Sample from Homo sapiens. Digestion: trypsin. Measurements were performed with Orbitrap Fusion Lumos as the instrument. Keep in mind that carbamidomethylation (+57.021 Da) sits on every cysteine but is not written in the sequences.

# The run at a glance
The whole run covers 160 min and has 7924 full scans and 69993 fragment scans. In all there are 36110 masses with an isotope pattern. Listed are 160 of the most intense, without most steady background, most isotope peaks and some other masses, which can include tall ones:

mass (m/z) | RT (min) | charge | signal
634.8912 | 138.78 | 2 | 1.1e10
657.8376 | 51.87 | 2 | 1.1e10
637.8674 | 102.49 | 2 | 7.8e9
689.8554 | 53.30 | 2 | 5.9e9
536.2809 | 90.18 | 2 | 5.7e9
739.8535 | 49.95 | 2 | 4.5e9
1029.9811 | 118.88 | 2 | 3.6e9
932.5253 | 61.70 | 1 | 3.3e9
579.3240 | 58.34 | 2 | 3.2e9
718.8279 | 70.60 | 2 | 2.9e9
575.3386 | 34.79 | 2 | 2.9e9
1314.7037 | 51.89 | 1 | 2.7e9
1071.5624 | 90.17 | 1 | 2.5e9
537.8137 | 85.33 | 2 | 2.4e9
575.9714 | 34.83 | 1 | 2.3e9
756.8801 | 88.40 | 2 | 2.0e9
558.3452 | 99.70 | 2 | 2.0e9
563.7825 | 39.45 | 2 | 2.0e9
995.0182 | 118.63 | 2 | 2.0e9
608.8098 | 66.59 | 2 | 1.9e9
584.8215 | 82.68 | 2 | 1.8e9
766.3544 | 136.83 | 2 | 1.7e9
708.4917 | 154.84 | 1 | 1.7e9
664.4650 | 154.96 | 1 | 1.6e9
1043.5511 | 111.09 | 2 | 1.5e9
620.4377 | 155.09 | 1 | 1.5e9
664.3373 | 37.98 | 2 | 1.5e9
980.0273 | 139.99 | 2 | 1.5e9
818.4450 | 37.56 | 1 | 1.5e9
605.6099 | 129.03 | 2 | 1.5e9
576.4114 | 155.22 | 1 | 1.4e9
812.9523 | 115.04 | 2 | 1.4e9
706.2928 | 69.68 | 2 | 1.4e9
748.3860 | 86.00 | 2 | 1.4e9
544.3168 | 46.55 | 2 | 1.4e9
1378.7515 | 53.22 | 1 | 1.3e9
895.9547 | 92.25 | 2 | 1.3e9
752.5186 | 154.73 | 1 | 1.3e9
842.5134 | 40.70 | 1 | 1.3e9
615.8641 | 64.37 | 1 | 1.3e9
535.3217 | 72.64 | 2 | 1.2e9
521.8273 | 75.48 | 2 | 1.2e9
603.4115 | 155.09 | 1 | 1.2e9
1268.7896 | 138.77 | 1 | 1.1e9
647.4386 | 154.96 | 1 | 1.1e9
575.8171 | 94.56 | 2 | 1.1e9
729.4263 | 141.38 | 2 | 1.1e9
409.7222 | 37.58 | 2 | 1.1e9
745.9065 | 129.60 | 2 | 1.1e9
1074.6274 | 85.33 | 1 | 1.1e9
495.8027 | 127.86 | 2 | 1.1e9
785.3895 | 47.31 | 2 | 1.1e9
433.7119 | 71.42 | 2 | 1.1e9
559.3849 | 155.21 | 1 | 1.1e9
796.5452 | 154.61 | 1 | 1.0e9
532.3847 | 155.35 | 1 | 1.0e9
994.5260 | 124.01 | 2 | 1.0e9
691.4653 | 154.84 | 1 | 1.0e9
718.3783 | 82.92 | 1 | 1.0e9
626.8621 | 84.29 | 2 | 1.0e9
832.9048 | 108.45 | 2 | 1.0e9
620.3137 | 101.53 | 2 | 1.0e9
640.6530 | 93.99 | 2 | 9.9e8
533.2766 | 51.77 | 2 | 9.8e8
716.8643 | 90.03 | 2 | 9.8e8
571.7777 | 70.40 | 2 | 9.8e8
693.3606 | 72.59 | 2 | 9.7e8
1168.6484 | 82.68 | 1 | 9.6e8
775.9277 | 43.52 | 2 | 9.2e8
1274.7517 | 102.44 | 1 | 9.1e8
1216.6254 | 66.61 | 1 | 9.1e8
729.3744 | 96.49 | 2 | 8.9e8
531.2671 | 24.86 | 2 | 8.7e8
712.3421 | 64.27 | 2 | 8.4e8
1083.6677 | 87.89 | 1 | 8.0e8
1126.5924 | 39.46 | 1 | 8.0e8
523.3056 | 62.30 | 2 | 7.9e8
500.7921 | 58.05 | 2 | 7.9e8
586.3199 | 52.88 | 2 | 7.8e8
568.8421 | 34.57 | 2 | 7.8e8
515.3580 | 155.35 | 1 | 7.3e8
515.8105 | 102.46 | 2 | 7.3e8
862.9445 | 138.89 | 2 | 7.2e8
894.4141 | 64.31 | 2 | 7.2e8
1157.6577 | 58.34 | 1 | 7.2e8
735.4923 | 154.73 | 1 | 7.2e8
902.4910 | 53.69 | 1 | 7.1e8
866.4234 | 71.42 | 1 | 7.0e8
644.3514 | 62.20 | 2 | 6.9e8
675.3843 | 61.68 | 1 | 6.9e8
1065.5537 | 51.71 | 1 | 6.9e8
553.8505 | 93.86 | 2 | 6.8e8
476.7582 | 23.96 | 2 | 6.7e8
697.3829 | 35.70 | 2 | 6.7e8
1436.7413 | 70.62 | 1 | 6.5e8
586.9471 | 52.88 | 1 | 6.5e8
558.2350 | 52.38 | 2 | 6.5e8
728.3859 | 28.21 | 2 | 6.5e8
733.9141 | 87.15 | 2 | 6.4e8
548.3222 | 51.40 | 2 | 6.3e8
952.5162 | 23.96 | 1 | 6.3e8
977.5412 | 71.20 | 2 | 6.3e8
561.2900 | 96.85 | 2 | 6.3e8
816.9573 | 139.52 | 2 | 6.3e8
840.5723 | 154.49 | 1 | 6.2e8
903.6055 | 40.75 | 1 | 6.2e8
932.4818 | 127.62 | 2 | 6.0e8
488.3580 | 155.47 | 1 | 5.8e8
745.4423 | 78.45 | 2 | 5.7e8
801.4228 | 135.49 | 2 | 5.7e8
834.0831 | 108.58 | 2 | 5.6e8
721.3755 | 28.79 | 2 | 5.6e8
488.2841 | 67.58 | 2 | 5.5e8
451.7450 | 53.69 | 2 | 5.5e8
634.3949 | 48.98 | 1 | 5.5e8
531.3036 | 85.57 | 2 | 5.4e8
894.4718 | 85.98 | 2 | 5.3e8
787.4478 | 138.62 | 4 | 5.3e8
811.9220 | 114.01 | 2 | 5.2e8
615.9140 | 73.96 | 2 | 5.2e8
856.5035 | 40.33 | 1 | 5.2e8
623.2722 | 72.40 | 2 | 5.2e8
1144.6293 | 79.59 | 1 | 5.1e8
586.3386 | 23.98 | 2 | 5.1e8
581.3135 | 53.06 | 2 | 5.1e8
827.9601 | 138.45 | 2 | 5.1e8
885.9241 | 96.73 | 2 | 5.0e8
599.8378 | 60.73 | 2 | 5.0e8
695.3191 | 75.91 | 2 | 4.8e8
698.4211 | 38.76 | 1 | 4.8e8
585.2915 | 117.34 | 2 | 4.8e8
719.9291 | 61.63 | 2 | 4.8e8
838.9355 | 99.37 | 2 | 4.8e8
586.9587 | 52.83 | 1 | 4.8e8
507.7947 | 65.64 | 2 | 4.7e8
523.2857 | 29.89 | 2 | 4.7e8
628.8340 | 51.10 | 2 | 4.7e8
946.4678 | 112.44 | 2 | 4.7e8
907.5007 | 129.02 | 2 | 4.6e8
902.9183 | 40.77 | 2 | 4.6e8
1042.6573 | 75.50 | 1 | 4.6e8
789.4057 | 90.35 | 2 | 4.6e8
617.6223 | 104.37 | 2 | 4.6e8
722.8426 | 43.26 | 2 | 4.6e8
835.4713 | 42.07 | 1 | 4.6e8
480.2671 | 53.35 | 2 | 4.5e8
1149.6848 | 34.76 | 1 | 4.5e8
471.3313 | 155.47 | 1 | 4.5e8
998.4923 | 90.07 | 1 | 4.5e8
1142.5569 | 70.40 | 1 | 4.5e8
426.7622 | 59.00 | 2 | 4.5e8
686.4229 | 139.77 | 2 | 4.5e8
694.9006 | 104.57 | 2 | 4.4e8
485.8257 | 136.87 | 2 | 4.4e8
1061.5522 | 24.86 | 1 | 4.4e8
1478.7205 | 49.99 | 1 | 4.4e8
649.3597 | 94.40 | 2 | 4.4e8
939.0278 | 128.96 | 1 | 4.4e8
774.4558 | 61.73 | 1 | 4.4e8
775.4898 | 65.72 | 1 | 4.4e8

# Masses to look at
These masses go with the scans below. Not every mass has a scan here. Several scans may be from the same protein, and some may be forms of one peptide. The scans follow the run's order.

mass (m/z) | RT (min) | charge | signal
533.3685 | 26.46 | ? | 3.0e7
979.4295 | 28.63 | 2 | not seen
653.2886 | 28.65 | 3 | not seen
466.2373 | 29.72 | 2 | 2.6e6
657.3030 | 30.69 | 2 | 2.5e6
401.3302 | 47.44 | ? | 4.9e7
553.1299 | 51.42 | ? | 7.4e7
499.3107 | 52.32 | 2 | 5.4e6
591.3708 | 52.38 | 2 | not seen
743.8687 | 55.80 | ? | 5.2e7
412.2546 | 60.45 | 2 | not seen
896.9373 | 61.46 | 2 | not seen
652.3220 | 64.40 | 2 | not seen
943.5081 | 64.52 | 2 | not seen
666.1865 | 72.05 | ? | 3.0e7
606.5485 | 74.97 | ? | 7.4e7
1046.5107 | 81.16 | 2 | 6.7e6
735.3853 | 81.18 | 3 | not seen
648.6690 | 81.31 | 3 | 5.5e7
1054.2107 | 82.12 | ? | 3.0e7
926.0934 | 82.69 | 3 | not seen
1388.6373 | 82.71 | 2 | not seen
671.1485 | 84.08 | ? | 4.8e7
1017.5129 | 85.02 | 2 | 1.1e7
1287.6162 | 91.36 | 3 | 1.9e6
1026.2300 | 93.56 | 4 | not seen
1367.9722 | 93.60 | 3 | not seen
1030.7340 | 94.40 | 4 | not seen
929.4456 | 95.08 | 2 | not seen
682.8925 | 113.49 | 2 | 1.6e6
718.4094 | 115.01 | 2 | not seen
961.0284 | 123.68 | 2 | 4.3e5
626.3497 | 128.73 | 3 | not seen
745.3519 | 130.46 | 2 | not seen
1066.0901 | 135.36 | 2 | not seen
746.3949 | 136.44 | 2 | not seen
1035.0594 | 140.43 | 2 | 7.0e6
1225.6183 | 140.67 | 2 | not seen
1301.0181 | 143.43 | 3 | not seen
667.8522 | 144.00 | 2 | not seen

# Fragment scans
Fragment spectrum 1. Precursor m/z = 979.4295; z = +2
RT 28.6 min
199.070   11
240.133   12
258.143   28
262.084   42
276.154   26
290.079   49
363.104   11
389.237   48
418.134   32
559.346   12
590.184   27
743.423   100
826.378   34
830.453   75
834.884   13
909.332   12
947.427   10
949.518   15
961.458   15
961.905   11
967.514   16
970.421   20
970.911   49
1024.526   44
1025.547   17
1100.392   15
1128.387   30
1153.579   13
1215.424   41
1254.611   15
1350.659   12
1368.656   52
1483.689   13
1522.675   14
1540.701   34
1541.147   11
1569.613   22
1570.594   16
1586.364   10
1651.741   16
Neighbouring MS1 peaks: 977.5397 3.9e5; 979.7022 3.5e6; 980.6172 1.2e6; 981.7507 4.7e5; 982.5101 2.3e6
Proposed sequence: CEQGDGGTEGHSPSGILEK (confidence 99%)
Fragment ions:
| m/z | ion |
|---|---|
| 743.423 | y7 |
| 830.453 | y8 |
| 1368.656 | y14 |
| 970.911 | p-NH3++ |
| 290.079 | b2 |
| 389.237 | y3 |
| 1024.526 | y10 |
| 262.084 | a2 |
| 1215.424 | b12 |
| 1540.701 | y16 |
| 826.378 | y17-NH3++ |
| 418.134 | b3 |
| 1128.387 | b11 |
| 258.143 | y2-H2O |
| 590.184 | b5 |
| 276.154 | y2 |
| 1569.613 | b16 |
| 970.421 | p-H2O++ |
| 967.514 | y9 |
| 1651.741 | y17-NH3 |
| 1100.392 | a11 |
| 949.518 | y9-H2O |
| 1254.611 | y12 |
| 1522.675 | y16-H2O |
| 834.884 | y17++ |
| 1153.579 | y11 |
| 1483.689 | y15 |
| 559.346 | y5 |
| 1350.659 | y14-H2O |

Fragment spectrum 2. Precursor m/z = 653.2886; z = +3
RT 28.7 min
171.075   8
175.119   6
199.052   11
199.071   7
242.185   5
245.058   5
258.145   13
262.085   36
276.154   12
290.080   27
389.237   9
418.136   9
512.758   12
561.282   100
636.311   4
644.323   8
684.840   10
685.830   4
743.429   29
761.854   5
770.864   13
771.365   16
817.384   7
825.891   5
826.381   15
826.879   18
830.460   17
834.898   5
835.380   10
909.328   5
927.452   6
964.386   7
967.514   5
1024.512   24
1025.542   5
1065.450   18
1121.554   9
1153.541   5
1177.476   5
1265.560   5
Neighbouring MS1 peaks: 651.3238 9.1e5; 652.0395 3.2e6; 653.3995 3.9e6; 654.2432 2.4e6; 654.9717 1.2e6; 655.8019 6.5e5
Same neutral mass as scan 1, in a different charge state and at about the same time. The peaks in common include scan 1's b2, b3, y2, y3, y7, y8, y9 and y17++.
Proposed sequence: CEQGDGGTEGHSPSGILEK (confidence 90%)
Fragment ions:
| m/z | ion |
|---|---|
| 262.085 | a2 |
| 743.429 | y7 |
| 290.080 | b2 |
| 826.879 | y17-NH3++ iso1 |
| 830.460 | y8 |
| 771.365 | y16++ iso1 |
| 826.381 | y17-NH3++ |
| 258.145 | y2-H2O |
| 770.864 | y16++ |
| 276.154 | y2 |
| 684.840 | y14++ |
| 418.136 | b3 |
| 389.237 | y3 |
| 761.854 | y16-H2O++ |
| 967.514 | y9 |
| 825.891 | y17-H2O++ |
| 834.898 | y17++ |

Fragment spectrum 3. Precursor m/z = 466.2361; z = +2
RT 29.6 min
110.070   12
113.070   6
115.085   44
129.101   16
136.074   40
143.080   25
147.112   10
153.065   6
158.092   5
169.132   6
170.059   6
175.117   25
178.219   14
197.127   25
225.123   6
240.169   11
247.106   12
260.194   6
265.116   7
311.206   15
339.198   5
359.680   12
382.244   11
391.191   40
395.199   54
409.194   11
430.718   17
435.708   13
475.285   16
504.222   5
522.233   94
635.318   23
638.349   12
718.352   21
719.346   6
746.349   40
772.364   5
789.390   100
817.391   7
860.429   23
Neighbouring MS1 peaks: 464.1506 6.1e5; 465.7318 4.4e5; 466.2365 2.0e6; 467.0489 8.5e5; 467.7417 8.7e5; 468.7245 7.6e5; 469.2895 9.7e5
Proposed sequence: AAAT[Dehydrated]LMSER (confidence 90%)
Fragment ions:
| m/z | ion |
|---|---|
| 789.390 | y7 |
| 522.233 | y4 |
| 395.199 | y7++ |
| 115.085 | a2 |
| 391.191 | y3 |
| 175.117 | y1 |
| 143.080 | b2 |
| 197.127 | internal T[Dehydrated]L |
| 860.429 | y8 |
| 635.318 | y5 |
| 718.352 | y6 |
| 430.718 | y8++ |
| 359.680 | y6++ |
| 169.132 | internal T[Dehydrated]L-CO |
| 158.092 | y1-NH3 |
| 772.364 | y7-NH3 |
| 504.222 | y4-H2O |

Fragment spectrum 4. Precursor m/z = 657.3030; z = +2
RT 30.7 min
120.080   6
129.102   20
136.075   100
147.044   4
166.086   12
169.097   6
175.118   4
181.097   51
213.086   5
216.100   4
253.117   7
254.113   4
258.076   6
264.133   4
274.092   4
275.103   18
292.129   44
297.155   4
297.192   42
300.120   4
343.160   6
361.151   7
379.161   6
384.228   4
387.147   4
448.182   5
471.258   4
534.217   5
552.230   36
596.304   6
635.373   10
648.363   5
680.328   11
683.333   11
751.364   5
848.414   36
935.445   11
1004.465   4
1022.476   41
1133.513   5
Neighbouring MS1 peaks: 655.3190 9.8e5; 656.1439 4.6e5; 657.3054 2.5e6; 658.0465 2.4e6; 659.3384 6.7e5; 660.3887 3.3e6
Proposed sequence: YQSSPAKPDSSF (confidence 99%)
Fragment ions:
| m/z | ion |
|---|---|
| 136.075 | Imm-Y |
| 292.129 | b2 |
| 297.192 | internal PAK |
| 1022.476 | y10 |
| 848.414 | y8 |
| 552.230 | y5 |
| 275.103 | b2-NH3 |
| 166.086 | y1 |
| 935.445 | y9 |
| 680.328 | y6 |
| 253.117 | y2 |
| 361.151 | b3-H2O |
| 169.097 | internal PA |
| 379.161 | b3 |
| 120.080 | Imm-F |
| 343.160 | internal SSPA |
| 596.304 | internal PAKPDS |
| 1133.513 | y11-NH3 |
| 448.182 | b4-H2O |
| 751.364 | y7 |
| 534.217 | y5-H2O |
| 213.086 | internal PD |
| 1004.465 | y10-H2O |
| 300.120 | internal PDS |
| 264.133 | a2 |

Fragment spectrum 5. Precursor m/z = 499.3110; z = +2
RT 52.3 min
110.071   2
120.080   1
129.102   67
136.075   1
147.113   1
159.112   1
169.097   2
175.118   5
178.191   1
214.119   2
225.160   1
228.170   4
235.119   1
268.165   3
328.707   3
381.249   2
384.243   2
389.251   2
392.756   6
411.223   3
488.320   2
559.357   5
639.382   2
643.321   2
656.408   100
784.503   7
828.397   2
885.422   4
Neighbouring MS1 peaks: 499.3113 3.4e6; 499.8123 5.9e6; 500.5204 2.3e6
Proposed sequence: GGVKPAVLTR (confidence 99%)
Fragment ions:
| m/z | ion |
|---|---|
| 656.408 | y6 |
| 784.503 | y7 |
| 392.756 | y7++ |
| 175.118 | y1 |
| 559.357 | y5 |
| 228.170 | internal VK |
| 328.707 | y6++ |
| 268.165 | internal PAV |
| 639.382 | y6-NH3 |
| 214.119 | b3 |
| 488.320 | y4 |
| 169.097 | internal PA |
| 389.251 | y3 |
| 384.243 | y7-NH3++ |
| 381.249 | internal PAVL |

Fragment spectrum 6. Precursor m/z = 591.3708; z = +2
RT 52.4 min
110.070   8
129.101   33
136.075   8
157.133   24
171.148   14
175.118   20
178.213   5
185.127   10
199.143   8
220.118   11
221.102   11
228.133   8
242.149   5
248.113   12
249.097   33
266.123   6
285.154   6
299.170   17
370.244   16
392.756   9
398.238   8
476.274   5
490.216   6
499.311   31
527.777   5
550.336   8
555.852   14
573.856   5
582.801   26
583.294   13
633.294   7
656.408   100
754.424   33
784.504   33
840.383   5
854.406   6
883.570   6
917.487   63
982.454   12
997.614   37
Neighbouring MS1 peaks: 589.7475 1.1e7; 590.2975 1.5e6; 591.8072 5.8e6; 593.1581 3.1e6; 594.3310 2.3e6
Relative to scan 5, this peptide measures about 184.12 Da heavier. Shared peaks include scan 5's y1, y6, y7 and y7++. Moved by the same mass: scan 5's b3 to 398.238 (b5 here).
Proposed sequence: ALGGVKPAVLTR (confidence 99%)
Fragment ions:
| m/z | ion |
|---|---|
| 656.408 | y6 |
| 997.614 | y10 |
| 784.504 | y7 |
| 499.311 | y10++ |
| 157.133 | a2 |
| 175.118 | y1 |
| 299.170 | b4 |
| 370.244 | a5 |
| 555.852 | y11++ |
| 185.127 | b2 |
| 392.756 | y7++ |
| 228.133 | internal LGG |
| 398.238 | b5 |
| 883.570 | y8 |
| 242.149 | b3 |

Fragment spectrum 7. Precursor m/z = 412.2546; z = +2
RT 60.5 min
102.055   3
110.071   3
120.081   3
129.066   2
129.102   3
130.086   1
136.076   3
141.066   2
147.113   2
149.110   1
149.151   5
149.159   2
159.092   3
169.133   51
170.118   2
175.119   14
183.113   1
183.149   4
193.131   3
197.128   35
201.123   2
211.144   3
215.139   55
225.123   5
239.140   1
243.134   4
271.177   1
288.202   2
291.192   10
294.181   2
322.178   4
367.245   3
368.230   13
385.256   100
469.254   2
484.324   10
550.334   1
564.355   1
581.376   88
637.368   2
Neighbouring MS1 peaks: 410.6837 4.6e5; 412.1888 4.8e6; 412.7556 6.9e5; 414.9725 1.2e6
Proposed sequence: ELPVPIR (confidence 99%)
Fragment ions:
| m/z | ion |
|---|---|
| 385.256 | y3 |
| 581.376 | y5 |
| 215.139 | a2 |
| 169.133 | internal PV-CO |
| 197.128 | internal PV |
| 175.119 | y1 |
| 368.230 | y3-NH3 |
| 484.324 | y4 |
| 291.192 | y5++ |
| 225.123 | b2-H2O |
| 243.134 | b2 |
| 322.178 | b3-H2O |
| 183.149 | internal LP-CO |
| 102.055 | a1 |
| 211.144 | internal LP |
| 367.245 | y3-H2O |
| 288.202 | y2 |
| 294.181 | internal PVP |
| 271.177 | y2-NH3 |
| 564.355 | y5-NH3 |

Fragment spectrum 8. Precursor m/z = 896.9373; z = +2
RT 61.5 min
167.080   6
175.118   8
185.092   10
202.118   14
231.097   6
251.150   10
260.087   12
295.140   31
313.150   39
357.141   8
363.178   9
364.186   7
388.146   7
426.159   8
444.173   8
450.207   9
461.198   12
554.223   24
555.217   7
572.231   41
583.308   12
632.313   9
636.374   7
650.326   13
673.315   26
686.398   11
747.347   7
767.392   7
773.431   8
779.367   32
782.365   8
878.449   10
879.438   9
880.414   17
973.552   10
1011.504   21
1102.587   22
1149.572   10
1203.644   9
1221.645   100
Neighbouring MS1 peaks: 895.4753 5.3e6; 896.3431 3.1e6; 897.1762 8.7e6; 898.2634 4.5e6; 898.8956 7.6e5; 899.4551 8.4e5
Proposed sequence: SGDPSQPLLPQHSSLET (confidence 90%)
Fragment ions:
| m/z | ion |
|---|---|
| 1221.645 | y11 |
| 572.231 | b6 |
| 313.150 | internal PSQ |
| 295.140 | internal PSQ-H2O |
| 673.315 | y6 |
| 554.223 | b6-H2O |
| 1011.504 | y9 |
| 880.414 | y8-H2O |
| 650.326 | internal PQHSSL |
| 260.087 | b3 |
| 686.398 | internal PLLPQH |
| 185.092 | internal PS |
| 363.178 | internal PQH |
| 1203.644 | y11-H2O |
| 450.207 | internal PQHS |
| 357.141 | b4 |
| 426.159 | b5-H2O |
| 444.173 | b5 |
| 782.365 | b8 |
| 767.392 | y14++ |
| 636.374 | internal PSQPLL |
| 231.097 | y2-H2O |
| 167.080 | internal PS-H2O |

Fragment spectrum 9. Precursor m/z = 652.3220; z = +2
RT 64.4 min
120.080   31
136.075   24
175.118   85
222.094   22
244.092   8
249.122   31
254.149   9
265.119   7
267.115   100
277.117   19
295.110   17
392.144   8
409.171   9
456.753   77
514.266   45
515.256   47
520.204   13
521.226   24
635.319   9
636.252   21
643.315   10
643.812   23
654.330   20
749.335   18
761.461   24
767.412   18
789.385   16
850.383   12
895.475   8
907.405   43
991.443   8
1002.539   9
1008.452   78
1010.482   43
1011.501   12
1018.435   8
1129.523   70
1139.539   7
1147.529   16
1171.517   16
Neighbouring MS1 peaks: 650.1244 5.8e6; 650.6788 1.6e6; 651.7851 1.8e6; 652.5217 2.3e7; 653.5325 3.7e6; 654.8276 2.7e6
Proposed sequence: FEDQIRPQDR (confidence 99%)
Fragment ions:
| m/z | ion |
|---|---|
| 175.118 | y1 |
| 456.753 | y7++ |
| 1129.523 | b9 |
| 515.256 | y4 |
| 514.266 | y8++ |
| 249.122 | a2 |
| 120.080 | Imm-F |
| 643.812 | p-NH3++ |
| 654.330 | y5-NH3 |
| 277.117 | b2 |
| 767.412 | y6-NH3 |
| 789.385 | b6 |
| 520.204 | b4 |
| 643.315 | p-H2O++ |
| 392.144 | b3 |
| 895.475 | y7-NH3 |
| 244.092 | internal DQ |
| 1139.539 | y9-NH3 |

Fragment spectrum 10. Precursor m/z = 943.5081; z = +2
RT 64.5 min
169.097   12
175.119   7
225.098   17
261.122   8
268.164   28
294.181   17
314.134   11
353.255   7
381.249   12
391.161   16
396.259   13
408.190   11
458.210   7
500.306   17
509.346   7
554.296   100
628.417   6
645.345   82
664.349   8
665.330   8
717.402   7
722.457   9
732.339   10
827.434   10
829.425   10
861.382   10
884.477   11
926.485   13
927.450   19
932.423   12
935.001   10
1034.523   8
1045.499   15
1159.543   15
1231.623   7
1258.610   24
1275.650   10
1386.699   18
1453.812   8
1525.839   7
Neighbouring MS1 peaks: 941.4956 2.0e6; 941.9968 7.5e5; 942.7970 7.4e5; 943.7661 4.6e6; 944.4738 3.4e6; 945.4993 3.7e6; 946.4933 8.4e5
Proposed sequence: HSHAGELEALGGVKPAVLT (confidence 99%)
Fragment ions:
| m/z | ion |
|---|---|
| 268.164 | internal PAV |
| 1258.610 | b13 |
| 1386.699 | b14 |
| 500.306 | y5 |
| 225.098 | b2 |
| 1045.499 | b10 |
| 1159.543 | b12 |
| 396.259 | internal VKPA |
| 381.249 | internal PAVL |
| 932.423 | b9 |
| 861.382 | b8 |
| 732.339 | b7 |
| 935.001 | p-NH3++ |
| 827.434 | b17++ |
| 1453.812 | y15 |

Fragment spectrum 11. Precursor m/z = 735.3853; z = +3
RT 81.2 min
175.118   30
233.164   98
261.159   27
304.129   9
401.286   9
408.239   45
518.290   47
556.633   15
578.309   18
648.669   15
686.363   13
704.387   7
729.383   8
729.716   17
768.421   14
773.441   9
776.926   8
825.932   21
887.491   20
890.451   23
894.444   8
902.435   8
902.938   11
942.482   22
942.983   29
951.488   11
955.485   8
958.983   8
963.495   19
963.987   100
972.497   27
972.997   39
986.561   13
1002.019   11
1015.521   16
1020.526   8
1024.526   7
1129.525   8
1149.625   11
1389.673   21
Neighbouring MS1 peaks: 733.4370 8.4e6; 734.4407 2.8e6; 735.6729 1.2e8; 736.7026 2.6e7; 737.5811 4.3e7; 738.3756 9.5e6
Proposed sequence: FIFEDQIRPQDREELLR (confidence 90%)
Fragment ions:
| m/z | ion |
|---|---|
| 963.987 | y15-NH3++ |
| 233.164 | a2 |
| 408.239 | y6++ |
| 972.997 | y15++ iso1 |
| 175.118 | y1 |
| 261.159 | b2 |
| 972.497 | y15++ |
| 890.451 | y14-NH3++ |
| 825.932 | y13-NH3++ |
| 1389.673 | b11 |
| 963.495 | y15-H2O++ |
| 578.309 | y9++ |
| 729.716 | p-NH3+++ |
| 1015.521 | b16++ |
| 648.669 | y15+++ |
| 768.421 | y12-NH3++ |
| 686.363 | y16+++ |
| 902.938 | b14++ iso1 |
| 401.286 | y3 |
| 729.383 | p-H2O+++ |
| 902.435 | b14++ |
| 1020.526 | y16-NH3++ |
| 776.926 | y12++ |
| 958.983 | b15++ |
| 704.387 | y11-NH3++ |

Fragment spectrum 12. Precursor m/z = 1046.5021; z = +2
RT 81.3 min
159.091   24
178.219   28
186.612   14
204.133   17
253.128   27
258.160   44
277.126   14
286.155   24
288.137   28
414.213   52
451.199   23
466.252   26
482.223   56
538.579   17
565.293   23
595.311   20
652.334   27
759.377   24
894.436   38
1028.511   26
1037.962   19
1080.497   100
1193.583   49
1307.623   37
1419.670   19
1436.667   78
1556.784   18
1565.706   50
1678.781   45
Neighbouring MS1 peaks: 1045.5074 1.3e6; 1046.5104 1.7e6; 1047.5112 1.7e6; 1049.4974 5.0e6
Proposed sequence: WVQLEENLGENGAWGRPH (confidence 99%)
Fragment ions:
| m/z | ion |
|---|---|
| 1080.497 | y10 |
| 1436.667 | y13 |
| 414.213 | b3 |
| 1565.706 | y14 |
| 1193.583 | y11 |
| 1678.781 | y15 |
| 258.160 | a2 |
| 894.436 | y8 |
| 1307.623 | y12 |
| 652.334 | y5 |
| 253.128 | y2 |
| 466.252 | y4 |
| 159.091 | Imm-W |
| 286.155 | b2 |

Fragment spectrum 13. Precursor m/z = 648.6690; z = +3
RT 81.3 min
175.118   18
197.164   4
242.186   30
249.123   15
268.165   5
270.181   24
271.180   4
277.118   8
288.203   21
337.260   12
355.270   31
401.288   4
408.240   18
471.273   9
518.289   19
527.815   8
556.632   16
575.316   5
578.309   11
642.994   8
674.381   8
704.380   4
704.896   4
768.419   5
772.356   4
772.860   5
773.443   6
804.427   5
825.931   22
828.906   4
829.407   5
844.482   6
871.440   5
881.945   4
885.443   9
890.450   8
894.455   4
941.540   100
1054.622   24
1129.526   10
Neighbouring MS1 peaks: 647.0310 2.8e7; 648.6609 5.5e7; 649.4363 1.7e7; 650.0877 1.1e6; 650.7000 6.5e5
Against scan 11, the neutral mass is about 260.15 Da lighter. The peaks in common include that scan's y1, y3, y6++ and y9++. Shifted by that mass, divided by the ion's charge: scan 11's b11 to 1129.526 (b9 here), b14++ to 772.356 (b12++ here), b15++ to 828.906 (b13++ here), b16++ to 885.443 (b14++ here).
Proposed sequence: FEDQIRPQDREELLR (confidence 90%)
Fragment ions:
| m/z | ion |
|---|---|
| 825.931 | y13-NH3++ |
| 288.203 | y2 |
| 518.289 | y12+++ |
| 175.118 | y1 |
| 408.240 | y6++ |
| 556.632 | y13+++ |
| 249.123 | a2 |
| 578.309 | y9++ |
| 1129.526 | b9 |
| 885.443 | b14++ |
| 642.994 | p-NH3+++ |
| 277.118 | b2 |
| 890.450 | y14-NH3++ |
| 829.407 | b13++ iso1 |
| 772.860 | b12++ iso1 |
| 768.419 | y12-NH3++ |
| 828.906 | b13++ |
| 401.288 | y3 |
| 772.356 | b12++ |

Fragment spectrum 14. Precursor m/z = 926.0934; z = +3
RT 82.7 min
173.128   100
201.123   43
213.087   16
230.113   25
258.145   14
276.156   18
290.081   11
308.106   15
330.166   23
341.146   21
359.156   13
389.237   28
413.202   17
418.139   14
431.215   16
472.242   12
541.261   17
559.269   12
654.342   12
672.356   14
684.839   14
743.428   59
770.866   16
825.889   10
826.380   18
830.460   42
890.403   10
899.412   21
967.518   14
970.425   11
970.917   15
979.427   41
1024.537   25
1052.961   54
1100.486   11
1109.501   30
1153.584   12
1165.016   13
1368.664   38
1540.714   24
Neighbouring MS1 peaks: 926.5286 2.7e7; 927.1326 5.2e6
Compared with scan 1, the neutral mass is about 818.41 Da heavier. Recurring here: that scan's y3, y7, y8, y9, y10, y11, y14 and y16.
Proposed sequence: SLETQLFCEQGDGGTEGHSPSGILEK (confidence 99%)
Fragment ions:
| m/z | ion |
|---|---|
| 173.128 | a2 |
| 743.428 | y7 |
| 1052.961 | y20++ |
| 201.123 | b2 |
| 830.460 | y8 |
| 979.427 | y19++ |
| 1368.664 | y14 |
| 1109.501 | y21++ |
| 389.237 | y3 |
| 230.113 | internal TQ |
| 1024.537 | y10 |
| 1540.714 | y16 |
| 330.166 | b3 |
| 899.412 | y18++ |
| 341.146 | internal ETQ-H2O |
| 826.380 | y17-NH3++ |
| 276.156 | y2 |
| 541.261 | b5-H2O |
| 413.202 | b4-H2O |
| 770.866 | y16++ |
| 431.215 | b4 |
| 970.917 | y19-NH3++ |
| 308.106 | internal FC |
| 418.139 | internal CEQ |
| 672.356 | b6 |
| 684.839 | y14++ |
| 258.145 | y2-H2O |
| 967.518 | y9 |
| 1165.016 | y22-NH3++ |
| 359.156 | internal ETQ |
| 1153.584 | y11 |
| 654.342 | b6-H2O |
| 559.269 | b5 |
| 472.242 | internal LETQ |
| 970.425 | y19-H2O++ |
| 290.081 | internal CE |
| 825.889 | y17-H2O++ |
| 890.403 | y18-H2O++ |

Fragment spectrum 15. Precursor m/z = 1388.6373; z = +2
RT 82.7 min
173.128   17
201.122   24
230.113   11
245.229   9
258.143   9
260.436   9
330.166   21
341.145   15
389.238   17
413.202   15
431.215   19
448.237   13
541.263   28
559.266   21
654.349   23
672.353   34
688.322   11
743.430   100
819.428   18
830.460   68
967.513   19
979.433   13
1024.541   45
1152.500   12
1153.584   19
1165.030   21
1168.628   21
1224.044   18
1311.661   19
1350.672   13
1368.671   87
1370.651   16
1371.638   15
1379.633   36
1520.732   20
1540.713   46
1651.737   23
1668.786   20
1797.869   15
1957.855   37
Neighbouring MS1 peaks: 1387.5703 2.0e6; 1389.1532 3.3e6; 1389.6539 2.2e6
Same neutral mass as scan 14, in a different charge state and at about the same time. The peaks in common include scan 14's y7, y8, y9, y10, y11, y14, y16 and y19++.
Proposed sequence: SLETQLFCEQGDGGTEGHSPSGILEK (confidence 99%)
Fragment ions:
| m/z | ion |
|---|---|
| 743.430 | y7 |
| 1368.671 | y14 |
| 830.460 | y8 |
| 1540.713 | y16 |
| 1024.541 | y10 |
| 1957.855 | y19 |
| 1379.633 | p-H2O++ |
| 672.353 | b6 |
| 541.263 | b5-H2O |
| 201.122 | b2 |
| 1651.737 | y17-NH3 |
| 654.349 | b6-H2O |
| 559.266 | b5 |
| 1165.030 | y22-NH3++ |
| 330.166 | b3 |
| 1668.786 | y17 |
| 431.215 | b4 |
| 967.513 | y9 |
| 1153.584 | y11 |
| 1311.661 | y13 |
| 1224.044 | y23++ |
| 819.428 | b7 |
| 389.238 | y3 |
| 173.128 | a2 |
| 413.202 | b4-H2O |
| 979.433 | y19++ |
| 1350.672 | y14-H2O |
| 230.113 | internal TQ |
| 258.143 | y2-H2O |

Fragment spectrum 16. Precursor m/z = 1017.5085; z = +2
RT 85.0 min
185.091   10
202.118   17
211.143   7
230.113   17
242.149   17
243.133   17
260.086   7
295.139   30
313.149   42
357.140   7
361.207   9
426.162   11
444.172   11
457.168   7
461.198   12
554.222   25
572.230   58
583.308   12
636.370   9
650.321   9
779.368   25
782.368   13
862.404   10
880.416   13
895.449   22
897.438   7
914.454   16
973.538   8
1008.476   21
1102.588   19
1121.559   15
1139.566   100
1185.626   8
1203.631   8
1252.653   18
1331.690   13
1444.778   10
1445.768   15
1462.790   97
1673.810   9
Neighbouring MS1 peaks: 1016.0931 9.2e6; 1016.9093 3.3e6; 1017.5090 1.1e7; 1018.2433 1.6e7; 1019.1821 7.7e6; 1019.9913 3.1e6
Against scan 8, the neutral mass is about 241.14 Da heavier. Recurring here: scan 8's b3, b4, b5, b6 and b8. Shifted by that mass: scan 8's y6 to 914.454 (y8 here), y9 to 1252.653 (y11 here), y11 to 1462.790 (y13 here).
Proposed sequence: SGDPSQPLLPQHSSLETQL (confidence 90%)
Fragment ions:
| m/z | ion |
|---|---|
| 1139.566 | y10 |
| 1462.790 | y13 |
| 572.230 | b6 |
| 313.149 | internal PSQ |
| 295.139 | internal PSQ-H2O |
| 554.222 | b6-H2O |
| 895.449 | b9 |
| 1252.653 | y11 |
| 230.113 | internal TQ |
| 242.149 | y2-H2O |
| 243.133 | y2-NH3 |
| 202.118 | internal TQ-CO |
| 914.454 | y8 |
| 1121.559 | y10-H2O |
| 1445.768 | y13-NH3 |
| 782.368 | b8 |
| 426.162 | b5-H2O |
| 444.172 | b5 |
| 185.091 | internal PS |
| 1444.778 | y13-H2O |
| 650.321 | internal PQHSSL |
| 361.207 | y3 |
| 636.370 | internal PSQPLL |
| 1673.810 | b16 |
| 260.086 | b3 |
| 211.143 | internal PL |
| 357.140 | b4 |
| 897.438 | y8-NH3 |

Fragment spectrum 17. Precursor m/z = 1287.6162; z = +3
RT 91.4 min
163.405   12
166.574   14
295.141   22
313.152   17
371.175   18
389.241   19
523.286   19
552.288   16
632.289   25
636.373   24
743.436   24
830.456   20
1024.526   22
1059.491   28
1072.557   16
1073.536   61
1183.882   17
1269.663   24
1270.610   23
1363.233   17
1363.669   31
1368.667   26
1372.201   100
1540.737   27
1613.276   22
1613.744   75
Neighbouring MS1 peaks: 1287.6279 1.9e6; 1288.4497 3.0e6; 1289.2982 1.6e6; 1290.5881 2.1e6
Relative to scan 15, the neutral mass is about 1084.57 Da heavier. Shared peaks include scan 15's y3, y7, y8, y10, y14 and y16.
Proposed sequence: PSQPLLPQHSSLETQLFCEQGDGGTEGHSPSGILEK (confidence 90%)
Fragment ions:
| m/z | ion |
|---|---|
| 1540.737 | y16 |
| 1368.667 | y14 |
| 636.373 | b6 |
| 743.436 | y7 |
| 295.141 | b3-H2O |
| 1024.526 | y10 |
| 830.456 | y8 |
| 389.241 | y3 |
| 523.286 | b5 |
| 313.152 | b3 |

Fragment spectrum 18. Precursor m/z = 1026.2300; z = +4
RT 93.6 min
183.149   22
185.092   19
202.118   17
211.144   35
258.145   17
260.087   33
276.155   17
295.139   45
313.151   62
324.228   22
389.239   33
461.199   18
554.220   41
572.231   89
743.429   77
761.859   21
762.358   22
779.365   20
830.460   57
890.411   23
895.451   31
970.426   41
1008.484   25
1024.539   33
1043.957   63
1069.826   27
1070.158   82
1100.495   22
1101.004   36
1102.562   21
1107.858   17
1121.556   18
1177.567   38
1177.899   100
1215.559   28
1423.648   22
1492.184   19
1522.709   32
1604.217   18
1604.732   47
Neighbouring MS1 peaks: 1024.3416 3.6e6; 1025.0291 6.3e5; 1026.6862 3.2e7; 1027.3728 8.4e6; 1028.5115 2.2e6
Proposed sequence: SGDPSQPLLPQHSSLETQLFCEQGD[Dehydrated]GGTEGHSPSGILEK (confidence 20%); alternatively SGDPSQPLLPQHSSLETQLFCEQGDGGT[Dehydrated]EGHSPSGILEK (confidence 15%)
These differ only in where the modification sits.
Fragment ions (first sequence):
| m/z | ion |
|---|---|
| 1177.899 | y33+++ iso1 |
| 572.231 | b6 |
| 1070.158 | y30+++ iso1 |
| 743.429 | y7 |
| 1043.957 | y20++ |
| 313.151 | internal PSQ |
| 830.460 | y8 |
| 295.139 | internal PSQ-H2O |
| 554.220 | b6-H2O |
| 970.426 | y19++ |
| 1177.567 | y33+++ |
| 1101.004 | y21++ iso1 |
| 211.144 | internal PL |
| 260.087 | b3 |
| 389.239 | y3 |
| 1024.539 | y10 |
| 1522.709 | y16 |
| 895.451 | b9 |
| 1069.826 | y30+++ |
| 890.411 | y18++ |
| 183.149 | internal PL-CO |
| 324.228 | internal PLL |
| 762.358 | y16++ iso1 |
| 1100.495 | y21++ |
| 761.859 | y16++ |
| 185.092 | internal PS |
| 258.145 | y2-H2O |
| 276.155 | y2 |

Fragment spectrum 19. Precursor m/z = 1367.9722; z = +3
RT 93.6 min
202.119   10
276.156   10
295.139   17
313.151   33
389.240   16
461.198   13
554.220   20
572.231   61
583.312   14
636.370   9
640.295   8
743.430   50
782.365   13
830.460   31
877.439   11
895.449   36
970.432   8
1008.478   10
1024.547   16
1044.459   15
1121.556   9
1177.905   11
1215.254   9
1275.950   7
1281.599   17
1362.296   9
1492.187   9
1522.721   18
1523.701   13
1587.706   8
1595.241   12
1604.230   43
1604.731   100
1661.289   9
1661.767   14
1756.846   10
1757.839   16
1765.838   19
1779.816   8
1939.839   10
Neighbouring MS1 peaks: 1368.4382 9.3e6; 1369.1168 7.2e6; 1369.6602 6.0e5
Proposed sequence: SGDPSQPLLPQHSSLETQLFCEQGD[Dehydrated]GGTEGHSPSGILEK (confidence 20%); alternatively SGDPSQPLLPQHSSLETQLFCEQGDGGT[Dehydrated]EGHSPSGILEK (confidence 10%)
These differ only in where the modification sits.
Fragment ions (first sequence):
| m/z | ion |
|---|---|
| 1604.731 | y30++ iso1 |
| 572.231 | b6 |
| 743.430 | y7 |
| 1604.230 | y30++ |
| 895.449 | b9 |
| 313.151 | internal PSQ |
| 830.460 | y8 |
| 554.220 | b6-H2O |
| 1765.838 | y33++ |
| 1522.721 | y16 |
| 1281.599 | b23-H2O++ |
| 295.139 | internal PSQ-H2O |
| 1757.839 | b17-NH3 |
| 1024.547 | y10 |
| 389.240 | y3 |
| 782.365 | b8 |
| 1595.241 | y30-H2O++ |
| 877.439 | b9-H2O |
| 276.156 | y2 |
| 1756.846 | b17-H2O |
| 1939.839 | y19 |
| 1362.296 | p-NH3+++ |
| 636.370 | internal PSQPLL |
| 970.432 | y19++ |
| 1779.816 | y18 |

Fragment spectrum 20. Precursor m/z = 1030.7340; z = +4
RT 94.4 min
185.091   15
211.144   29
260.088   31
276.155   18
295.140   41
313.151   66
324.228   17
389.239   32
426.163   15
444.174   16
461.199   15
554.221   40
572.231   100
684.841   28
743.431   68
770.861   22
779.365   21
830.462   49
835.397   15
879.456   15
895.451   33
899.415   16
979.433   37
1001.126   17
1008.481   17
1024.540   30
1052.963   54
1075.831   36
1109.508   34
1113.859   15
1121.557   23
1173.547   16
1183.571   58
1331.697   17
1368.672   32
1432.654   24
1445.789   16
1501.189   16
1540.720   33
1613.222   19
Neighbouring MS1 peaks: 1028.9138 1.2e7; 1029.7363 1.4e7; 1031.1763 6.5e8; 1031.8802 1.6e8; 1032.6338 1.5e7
Against scan 17, the neutral mass is about 259.08 Da heavier. Recurring here: that scan's y3, y7, y8, y10, y14 and y16. Shifted by that mass: scan 17's b3 to 572.231 (b6 here), b6 to 895.451 (b9 here).
Proposed sequence: SGDPSQPLLPQHSSLETQLFCEQGDGGTEGHSPSGILEK (confidence 90%)
Fragment ions:
| m/z | ion |
|---|---|
| 572.231 | b6 |
| 743.431 | y7 |
| 313.151 | internal PSQ |
| 1183.571 | y33+++ |
| 1052.963 | y20++ |
| 830.462 | y8 |
| 295.140 | internal PSQ-H2O |
| 554.221 | b6-H2O |
| 979.433 | y19++ |
| 1075.831 | y30+++ |
| 1109.508 | y21++ |
| 1540.720 | y16 |
| 895.451 | b9 |
| 1368.672 | y14 |
| 389.239 | y3 |
| 260.088 | b3 |
| 1024.540 | y10 |
| 211.144 | internal PL |
| 684.841 | y14++ |
| 770.861 | y16++ |
| 276.155 | y2 |
| 324.228 | internal PLL |
| 1173.547 | y22++ |
| 899.415 | y18++ |
| 444.174 | b5 |
| 185.091 | internal PS |
| 426.163 | b5-H2O |

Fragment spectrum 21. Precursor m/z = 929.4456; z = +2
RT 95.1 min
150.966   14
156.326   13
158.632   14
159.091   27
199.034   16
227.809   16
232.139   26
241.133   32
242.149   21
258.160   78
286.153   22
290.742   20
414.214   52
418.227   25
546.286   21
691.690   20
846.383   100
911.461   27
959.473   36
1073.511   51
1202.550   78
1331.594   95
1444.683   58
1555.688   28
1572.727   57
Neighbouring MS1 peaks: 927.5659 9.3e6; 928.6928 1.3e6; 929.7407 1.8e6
Relative to scan 12, this peptide measures about 234.11 Da lighter. The peaks in common include that scan's b2 and b3. Shifted by that mass: that scan's y4 to 232.139 (y2 here), y5 to 418.227 (y3 here), y10 to 846.383 (y8 here), y11 to 959.473 (y9 here), y12 to 1073.511 (y10 here).
Proposed sequence: WVQLEENLGENGAWGR (confidence 99%)
Fragment ions:
| m/z | ion |
|---|---|
| 846.383 | y8 |
| 1331.594 | y12 |
| 1202.550 | y11 |
| 258.160 | a2 |
| 1444.683 | y13 |
| 1572.727 | y14 |
| 414.214 | b3 |
| 1073.511 | y10 |
| 959.473 | y9 |
| 1555.688 | y14-NH3 |
| 159.091 | Imm-W |
| 232.139 | y2 |
| 418.227 | y3 |
| 286.153 | b2 |
| 546.286 | y5 |
| 242.149 | internal QL |

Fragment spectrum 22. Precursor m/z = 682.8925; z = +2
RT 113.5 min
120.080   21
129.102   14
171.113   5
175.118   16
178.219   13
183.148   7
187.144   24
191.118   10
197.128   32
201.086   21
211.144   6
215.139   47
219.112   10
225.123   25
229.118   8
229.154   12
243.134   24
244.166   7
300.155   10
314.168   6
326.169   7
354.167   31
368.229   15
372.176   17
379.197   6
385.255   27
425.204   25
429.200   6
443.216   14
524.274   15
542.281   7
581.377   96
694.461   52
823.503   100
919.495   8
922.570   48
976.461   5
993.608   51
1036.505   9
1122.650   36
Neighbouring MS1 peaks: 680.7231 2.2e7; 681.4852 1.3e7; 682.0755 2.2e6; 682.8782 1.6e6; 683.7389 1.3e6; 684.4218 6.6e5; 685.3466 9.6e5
Relative to scan 7, this peptide measures about 541.28 Da heavier. Shared peaks include scan 7's b2, y1, y3 and y5.
Proposed sequence: ELEAVELPVPIR (confidence 99%)
Fragment ions:
| m/z | ion |
|---|---|
| 823.503 | y7 |
| 581.377 | y5 |
| 694.461 | y6 |
| 993.608 | y9 |
| 922.570 | y8 |
| 215.139 | a2 |
| 1122.650 | y10 |
| 197.128 | internal PV |
| 354.167 | b3-H2O |
| 385.255 | y3 |
| 425.204 | b4-H2O |
| 225.123 | b2-H2O |
| 243.134 | b2 |
| 201.086 | internal EA |
| 372.176 | b3 |
| 175.118 | y1 |
| 368.229 | y3-NH3 |
| 524.274 | b5-H2O |
| 443.216 | b4 |
| 300.155 | internal EAV |
| 229.118 | internal VE |
| 183.148 | internal LP-CO |
| 542.281 | b5 |
| 314.168 | internal LEA |
| 429.200 | internal EAVE |
| 211.144 | internal LP |
| 171.113 | internal AV |

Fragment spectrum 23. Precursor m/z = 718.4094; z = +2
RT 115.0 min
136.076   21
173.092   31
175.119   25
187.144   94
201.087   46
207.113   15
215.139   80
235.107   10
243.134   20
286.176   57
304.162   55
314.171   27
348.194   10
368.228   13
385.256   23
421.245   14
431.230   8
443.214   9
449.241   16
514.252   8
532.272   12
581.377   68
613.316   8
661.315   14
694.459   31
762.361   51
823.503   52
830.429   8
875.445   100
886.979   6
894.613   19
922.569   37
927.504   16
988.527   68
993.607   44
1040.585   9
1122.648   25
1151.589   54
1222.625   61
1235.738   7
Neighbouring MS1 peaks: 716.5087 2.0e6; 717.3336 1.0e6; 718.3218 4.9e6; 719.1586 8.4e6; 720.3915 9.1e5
Compared with scan 22, this peptide measures about 71.03 Da heavier. Shared peaks include that scan's y1, y3, y5, y6, y7, y8, y9 and y10. Shifted by that mass: scan 22's b2 to 314.171 (b3 here), b3 to 443.214 (b4 here), b4 to 514.252 (b5 here), b5 to 613.316 (b6 here).
Proposed sequence: AELEAVELPVPIR (confidence 99%)
Fragment ions:
| m/z | ion |
|---|---|
| 215.139 | internal EL-CO |
| 581.377 | y5 |
| 286.176 | a3 |
| 823.503 | y7 |
| 201.087 | b2 |
| 993.607 | y9 |
| 922.569 | y8 |
| 173.092 | a2 |
| 694.459 | y6 |
| 314.171 | b3 |
| 175.119 | y1 |
| 1122.648 | y10 |
| 385.256 | y3 |
| 243.134 | internal EL |
| 368.228 | y3-NH3 |
| 443.214 | b4 |
| 514.252 | b5 |
| 613.316 | b6 |
| 1235.738 | y11 |

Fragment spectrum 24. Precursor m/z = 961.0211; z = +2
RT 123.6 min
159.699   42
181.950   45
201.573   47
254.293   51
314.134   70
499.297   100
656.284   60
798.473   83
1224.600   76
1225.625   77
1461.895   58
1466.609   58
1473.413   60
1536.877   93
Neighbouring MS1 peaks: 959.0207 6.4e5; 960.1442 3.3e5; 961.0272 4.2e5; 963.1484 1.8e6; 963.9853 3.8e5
Proposed sequence: PTDAPSEQALLSLVPVQR (confidence 60%)
Fragment ions:
| m/z | ion |
|---|---|
| 499.297 | y4 |
| 1536.877 | y14 |
| 798.473 | y7 |
| 314.134 | b3 |

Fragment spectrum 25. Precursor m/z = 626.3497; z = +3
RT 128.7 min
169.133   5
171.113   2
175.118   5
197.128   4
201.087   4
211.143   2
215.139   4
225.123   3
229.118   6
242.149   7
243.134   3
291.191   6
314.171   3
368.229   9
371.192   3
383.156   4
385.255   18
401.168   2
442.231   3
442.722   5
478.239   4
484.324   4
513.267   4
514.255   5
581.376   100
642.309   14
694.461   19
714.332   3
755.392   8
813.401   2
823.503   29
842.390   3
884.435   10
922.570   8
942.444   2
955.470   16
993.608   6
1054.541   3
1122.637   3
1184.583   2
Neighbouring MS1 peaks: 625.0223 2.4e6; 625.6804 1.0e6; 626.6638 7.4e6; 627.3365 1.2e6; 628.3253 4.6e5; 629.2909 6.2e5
Against scan 23, this peptide measures about 441.22 Da heavier. The peaks in common include that scan's y1, y3, y5, y6, y7, y8 and y9. Moved by the same mass: scan 23's b2 to 642.309 (b6 here), b3 to 755.392 (b7 here), b4 to 884.435 (b8 here), b5 to 955.470 (b9 here), b6 to 1054.541 (b10 here).
Proposed sequence: LQEAAELEAVELPVPIR (confidence 99%)
Fragment ions:
| m/z | ion |
|---|---|
| 581.376 | y5 |
| 823.503 | y7 |
| 694.461 | y6 |
| 385.255 | y3 |
| 955.470 | b9 |
| 642.309 | b6 |
| 884.435 | b8 |
| 368.229 | y3-NH3 |
| 922.570 | y8 |
| 755.392 | b7 |
| 242.149 | b2 |
| 291.191 | y5++ |
| 229.118 | internal VE |
| 993.608 | y9 |
| 169.133 | internal PV-CO |
| 175.118 | y1 |
| 197.128 | internal PV |
| 215.139 | internal EL-CO |
| 484.324 | y4 |
| 513.267 | b5 |
| 201.087 | internal EA |
| 314.171 | internal AEL |
| 243.134 | internal EL |
| 225.123 | b2-NH3 |
| 371.192 | b3 |
| 442.231 | b4 |
| 1054.541 | b10 |
| 171.113 | internal AV |
| 211.143 | internal LP |
| 401.168 | internal EAAE |

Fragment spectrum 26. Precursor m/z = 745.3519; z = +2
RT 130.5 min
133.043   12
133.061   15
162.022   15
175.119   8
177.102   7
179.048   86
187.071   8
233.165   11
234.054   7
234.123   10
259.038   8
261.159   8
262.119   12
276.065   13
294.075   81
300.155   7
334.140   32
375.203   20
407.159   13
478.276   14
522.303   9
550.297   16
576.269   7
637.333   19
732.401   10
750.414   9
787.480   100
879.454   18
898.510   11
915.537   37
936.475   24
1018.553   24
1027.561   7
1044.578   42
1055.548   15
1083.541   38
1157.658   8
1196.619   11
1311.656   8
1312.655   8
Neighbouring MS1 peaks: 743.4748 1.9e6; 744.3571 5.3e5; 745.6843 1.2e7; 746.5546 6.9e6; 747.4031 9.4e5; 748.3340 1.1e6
Proposed sequence: GELLHSLEGFLDC (confidence 99%)
Fragment ions:
| m/z | ion |
|---|---|
| 179.048 | y1 |
| 294.075 | y2 |
| 1083.541 | b10 |
| 334.140 | internal EGF |
| 936.475 | b9 |
| 637.333 | b6 |
| 879.454 | b8 |
| 550.297 | b5 |
| 1055.548 | a10 |
| 276.065 | y2-H2O |
| 407.159 | y3 |
| 133.043 | Imm-C(cam) |
| 1196.619 | b11 |
| 233.165 | internal FL-CO |
| 732.401 | b7-H2O |
| 750.414 | b7 |
| 522.303 | a5 |
| 187.071 | b2 |
| 1312.655 | b12 iso1 |
| 261.159 | internal FL |
| 1311.656 | b12 |
| 300.155 | b3 |

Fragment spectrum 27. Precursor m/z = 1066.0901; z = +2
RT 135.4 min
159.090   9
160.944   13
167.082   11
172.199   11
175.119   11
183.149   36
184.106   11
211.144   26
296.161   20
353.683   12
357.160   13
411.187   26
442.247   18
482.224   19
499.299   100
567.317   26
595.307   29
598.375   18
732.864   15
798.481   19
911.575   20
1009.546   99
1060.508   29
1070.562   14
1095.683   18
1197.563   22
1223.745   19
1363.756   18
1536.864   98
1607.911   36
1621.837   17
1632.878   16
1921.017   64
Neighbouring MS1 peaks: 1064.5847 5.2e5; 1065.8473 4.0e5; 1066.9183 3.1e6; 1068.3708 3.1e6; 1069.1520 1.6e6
Proposed sequence: LPPTDAPSEQALLSLVPVQR (confidence 99%)
Fragment ions:
| m/z | ion |
|---|---|
| 499.299 | y4 |
| 1009.546 | y19++ |
| 1536.864 | y14 |
| 1921.017 | y18 |
| 183.149 | a2 |
| 1607.911 | y15 |
| 595.307 | b6 |
| 211.144 | b2 |
| 411.187 | internal PPTD |
| 296.161 | internal PPT |
| 911.575 | y8 |
| 1223.745 | y11 |
| 798.481 | y7 |
| 482.224 | internal PPTDA |
| 1095.683 | y10 |
| 1632.878 | b16 |
| 175.119 | y1 |

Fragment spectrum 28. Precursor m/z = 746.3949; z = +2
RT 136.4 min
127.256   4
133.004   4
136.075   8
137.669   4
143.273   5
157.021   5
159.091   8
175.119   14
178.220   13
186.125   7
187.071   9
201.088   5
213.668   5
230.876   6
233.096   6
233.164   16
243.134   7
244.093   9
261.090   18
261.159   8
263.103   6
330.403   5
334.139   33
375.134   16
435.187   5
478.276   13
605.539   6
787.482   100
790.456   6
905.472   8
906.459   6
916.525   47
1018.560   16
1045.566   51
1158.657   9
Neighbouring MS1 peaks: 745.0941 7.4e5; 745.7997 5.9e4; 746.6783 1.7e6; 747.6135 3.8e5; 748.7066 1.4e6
Proposed sequence: ADFLEQ[Deamidated]PVLGFVR (confidence 99%)
Fragment ions:
| m/z | ion |
|---|---|
| 787.482 | y7 |
| 1045.566 | y9 |
| 916.525 | y8 |
| 334.139 | b3 |
| 233.164 | internal FL-CO |
| 175.119 | y1 |
| 478.276 | y4 |
| 187.071 | b2 |
| 1158.657 | y10 |
| 261.159 | internal FL |
| 243.134 | internal LE |
| 263.103 | internal DF |

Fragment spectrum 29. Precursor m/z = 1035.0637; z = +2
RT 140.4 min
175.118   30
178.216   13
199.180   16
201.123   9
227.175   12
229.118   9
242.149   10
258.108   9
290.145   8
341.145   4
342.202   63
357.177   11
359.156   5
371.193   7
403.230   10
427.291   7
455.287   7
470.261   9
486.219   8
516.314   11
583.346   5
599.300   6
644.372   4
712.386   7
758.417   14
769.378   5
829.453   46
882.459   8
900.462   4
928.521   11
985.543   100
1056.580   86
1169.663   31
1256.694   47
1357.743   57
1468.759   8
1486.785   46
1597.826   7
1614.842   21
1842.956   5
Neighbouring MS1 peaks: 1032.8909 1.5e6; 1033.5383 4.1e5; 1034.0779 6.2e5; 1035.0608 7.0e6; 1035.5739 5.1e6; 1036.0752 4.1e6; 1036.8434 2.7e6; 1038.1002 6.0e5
Proposed sequence: LLDLQETSLAGVANQLLDR (confidence 99%)
Fragment ions:
| m/z | ion |
|---|---|
| 985.543 | y9 |
| 1056.580 | y10 |
| 342.202 | b3 |
| 1357.743 | y13 |
| 1256.694 | y12 |
| 829.453 | y7 |
| 1486.785 | y14 |
| 1169.663 | y11 |
| 175.118 | y1 |
| 1614.842 | y15 |
| 199.180 | a2 |
| 758.417 | y6 |
| 227.175 | b2 |
| 928.521 | y8 |
| 516.314 | y4 |
| 357.177 | internal DLQ |
| 403.230 | y3 |
| 242.149 | internal LQ |
| 258.108 | internal QE |
| 229.118 | internal LD |
| 470.261 | internal LDLQ |
| 201.123 | internal SL |
| 486.219 | internal DLQE |
| 290.145 | y2 |
| 882.459 | b8-H2O |
| 712.386 | b6 |
| 455.287 | b4 |
| 371.193 | internal LQE |
| 427.291 | a4 |
| 1597.826 | y15-NH3 |
| 583.346 | b5 |
| 359.156 | internal QET |
| 1842.956 | y17 |
| 900.462 | b8 |
| 341.145 | internal QET-H2O |
| 644.372 | y5 |

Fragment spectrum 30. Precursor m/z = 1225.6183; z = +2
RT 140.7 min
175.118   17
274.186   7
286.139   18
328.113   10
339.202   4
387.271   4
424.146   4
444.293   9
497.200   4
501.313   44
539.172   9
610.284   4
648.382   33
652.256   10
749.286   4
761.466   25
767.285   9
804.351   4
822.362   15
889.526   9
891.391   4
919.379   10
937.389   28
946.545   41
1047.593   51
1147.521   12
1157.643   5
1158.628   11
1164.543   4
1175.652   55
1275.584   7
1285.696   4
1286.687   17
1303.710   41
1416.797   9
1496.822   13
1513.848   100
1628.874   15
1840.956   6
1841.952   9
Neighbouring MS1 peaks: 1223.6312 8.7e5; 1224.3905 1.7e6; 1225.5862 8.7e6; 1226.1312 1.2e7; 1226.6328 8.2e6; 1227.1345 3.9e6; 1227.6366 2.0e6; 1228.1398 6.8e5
Proposed sequence: GLDLN[Ammonia-loss]GGPDDPLQQTGQLFGGLVR (confidence 70%)
Fragment ions:
| m/z | ion |
|---|---|
| 1513.848 | y14 |
| 1175.652 | y11 |
| 1047.593 | y10 |
| 501.313 | y5 |
| 946.545 | y9 |
| 1303.710 | y12 |
| 648.382 | y6 |
| 937.389 | b10 |
| 761.466 | y7 |
| 286.139 | b3 |
| 175.118 | y1 |
| 1286.687 | y12-NH3 |
| 822.362 | b9 |
| 1628.874 | y15 |
| 1496.822 | y14-NH3 |
| 1147.521 | b12 |
| 1158.628 | y11-NH3 |
| 328.113 | internal PDD |
| 919.379 | b10-H2O |
| 1416.797 | y13 |
| 1841.952 | y17 iso1 |
| 889.526 | y8 |
| 444.293 | y4 |
| 274.186 | y2 |
| 1275.584 | b13 |
| 1840.956 | y17 |
| 1157.643 | y11-H2O |
| 610.284 | b7 |
| 387.271 | y3 |
| 804.351 | b9-H2O |
| 339.202 | internal PLQ |
| 1285.696 | y12-H2O |

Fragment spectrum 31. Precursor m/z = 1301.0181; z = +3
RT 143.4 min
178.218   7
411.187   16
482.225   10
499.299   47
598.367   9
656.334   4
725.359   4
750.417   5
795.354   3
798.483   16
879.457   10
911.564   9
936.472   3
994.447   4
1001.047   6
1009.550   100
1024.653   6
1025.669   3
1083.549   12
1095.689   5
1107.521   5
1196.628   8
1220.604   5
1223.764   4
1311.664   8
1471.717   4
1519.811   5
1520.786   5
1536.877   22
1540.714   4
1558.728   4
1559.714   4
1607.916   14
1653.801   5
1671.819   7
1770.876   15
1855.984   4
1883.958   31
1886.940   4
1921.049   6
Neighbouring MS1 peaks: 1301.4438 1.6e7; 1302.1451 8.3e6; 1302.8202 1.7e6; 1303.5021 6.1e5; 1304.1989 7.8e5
Compared with scan 27, the neutral mass is about 1769.87 Da heavier. The peaks in common include scan 27's y4, y7, y8, y10, y14, y15, y18 and y19++.
Proposed sequence: GELLHSLEGFLDCSLVLPPTDAPSEQALLSLVPVQR (confidence 99%)
Fragment ions:
| m/z | ion |
|---|---|
| 1009.550 | y19++ |
| 499.299 | y4 |
| 1883.958 | b17 |
| 1536.877 | y14 |
| 798.483 | y7 |
| 411.187 | internal PPTD |
| 1770.876 | b16 |
| 1607.916 | y15 |
| 1083.549 | b10 |
| 482.225 | internal PPTDA |
| 879.457 | b8 |
| 598.367 | y5 |
| 911.564 | y8 |
| 1196.628 | b11 |
| 1311.664 | b12 |
| 1671.819 | b15 |
| 1921.049 | y18 |
| 1024.653 | y9 |
| 1001.047 | y19-NH3++ |
| 1095.689 | y10 |
| 1653.801 | b15-H2O |
| 750.417 | b7 |
| 656.334 | b12++ |
| 1558.728 | b14 |
| 1540.714 | b14-H2O |
| 936.472 | b9 |

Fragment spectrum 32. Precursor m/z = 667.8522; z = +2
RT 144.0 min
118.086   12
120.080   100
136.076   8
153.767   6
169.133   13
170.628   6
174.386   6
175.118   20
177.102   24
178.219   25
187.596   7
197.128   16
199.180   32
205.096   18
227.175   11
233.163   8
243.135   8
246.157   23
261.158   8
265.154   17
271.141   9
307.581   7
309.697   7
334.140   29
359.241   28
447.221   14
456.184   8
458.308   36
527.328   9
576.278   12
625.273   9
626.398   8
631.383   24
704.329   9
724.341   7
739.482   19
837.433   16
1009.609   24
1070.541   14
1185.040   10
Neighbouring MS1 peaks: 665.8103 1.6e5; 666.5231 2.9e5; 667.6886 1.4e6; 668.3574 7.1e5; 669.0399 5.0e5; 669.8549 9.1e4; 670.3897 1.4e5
Proposed sequence: ADFLEQPVLGFV (confidence 75%)
Fragment ions:
| m/z | ion |
|---|---|
| 120.080 | Imm-F |
| 334.140 | b3 |
| 631.383 | y6 |
| 265.154 | y2 |
| 447.221 | b4 |
| 1070.541 | b10 |
| 118.086 | y1 |
| 704.329 | b6 |

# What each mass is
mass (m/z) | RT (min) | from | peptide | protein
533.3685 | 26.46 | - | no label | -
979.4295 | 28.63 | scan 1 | CEQGDGGTEGHSPSGILEK | SLC4A1
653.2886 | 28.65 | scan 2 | CEQGDGGTEGHSPSGILEK | SLC4A1
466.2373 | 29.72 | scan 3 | AAAT[Dehydrated]LMSER | SLC4A1
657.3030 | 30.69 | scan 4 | YQSSPAKPDSSF | SLC4A1
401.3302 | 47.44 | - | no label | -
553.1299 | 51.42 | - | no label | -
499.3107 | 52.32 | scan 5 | GGVKPAVLTR | SLC4A1
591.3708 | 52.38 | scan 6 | ALGGVKPAVLTR | SLC4A1
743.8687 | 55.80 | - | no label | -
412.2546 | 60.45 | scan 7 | ELPVPIR | SLC4A1
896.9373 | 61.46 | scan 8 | SGDPSQPLLPQHSSLET | SLC4A1
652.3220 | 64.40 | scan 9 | FEDQIRPQDR | SLC4A1
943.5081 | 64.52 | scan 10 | HSHAGELEALGGVKPAVLT | SLC4A1
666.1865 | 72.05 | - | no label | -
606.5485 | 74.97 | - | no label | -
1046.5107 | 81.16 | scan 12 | WVQLEENLGENGAWGRPH | SLC4A1
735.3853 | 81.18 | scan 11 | FIFEDQIRPQDREELLR | SLC4A1
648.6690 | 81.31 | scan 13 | FEDQIRPQDREELLR | SLC4A1
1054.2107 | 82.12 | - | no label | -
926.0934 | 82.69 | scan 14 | SLETQLFCEQGDGGTEGHSPSGILEK | SLC4A1
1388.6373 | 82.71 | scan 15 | SLETQLFCEQGDGGTEGHSPSGILEK | SLC4A1
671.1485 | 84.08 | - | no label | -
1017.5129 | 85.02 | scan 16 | SGDPSQPLLPQHSSLETQL | SLC4A1
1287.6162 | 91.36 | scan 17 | PSQPLLPQHSSLETQLFCEQGDGGTEGHSPSGILEK | SLC4A1
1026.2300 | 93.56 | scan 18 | SGDPSQPLLPQHSSLETQLFCEQGD[Dehydrated]GGTEGHSPSGILEK (only a guess) | SLC4A1, if the peptide is right
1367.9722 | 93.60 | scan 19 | SGDPSQPLLPQHSSLETQLFCEQGD[Dehydrated]GGTEGHSPSGILEK (only a guess) | SLC4A1, if the peptide is right
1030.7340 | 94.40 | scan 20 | SGDPSQPLLPQHSSLETQLFCEQGDGGTEGHSPSGILEK | SLC4A1
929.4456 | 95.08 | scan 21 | WVQLEENLGENGAWGR | SLC4A1
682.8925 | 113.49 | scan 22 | ELEAVELPVPIR | SLC4A1
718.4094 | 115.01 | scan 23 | AELEAVELPVPIR | SLC4A1
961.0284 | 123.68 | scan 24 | PTDAPSEQALLSLVPVQR (uncertain) | SLC4A1, if the peptide is right
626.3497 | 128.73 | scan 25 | LQEAAELEAVELPVPIR | SLC4A1
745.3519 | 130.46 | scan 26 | GELLHSLEGFLDC | SLC4A1
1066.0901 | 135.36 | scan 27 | LPPTDAPSEQALLSLVPVQR | SLC4A1
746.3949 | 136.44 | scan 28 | ADFLEQ[Deamidated]PVLGFVR | SLC4A1
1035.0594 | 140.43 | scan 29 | LLDLQETSLAGVANQLLDR | SLC4A1
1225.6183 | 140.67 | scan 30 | GLDLN[Ammonia-loss]GGPDDPLQQTGQLFGGLVR (uncertain) | SLC4A1, if the peptide is right
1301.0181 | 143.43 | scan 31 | GELLHSLEGFLDCSLVLPPTDAPSEQALLSLVPVQR | SLC4A1
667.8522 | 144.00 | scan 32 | ADFLEQPVLGFV (uncertain) | SLC4A1, if the peptide is right

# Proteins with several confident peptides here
- Scans 1, 2, 3, 4, 5, 6, 7, 8, 9, 10, 11, 12, 13, 14, 15, 16, 17, 20, 21, 22, 23, 25, 26, 27, 28, 29 and 31: 25 peptides of Band 3 anion transport protein (SLC4A1, P02730). These scans cover residues 81-98, 120-155, 161-219, 234-263, 284-292, 305-340 and 347-358 of its 911 residues. Scans 18, 19, 24, 30 and 32 may belong here too.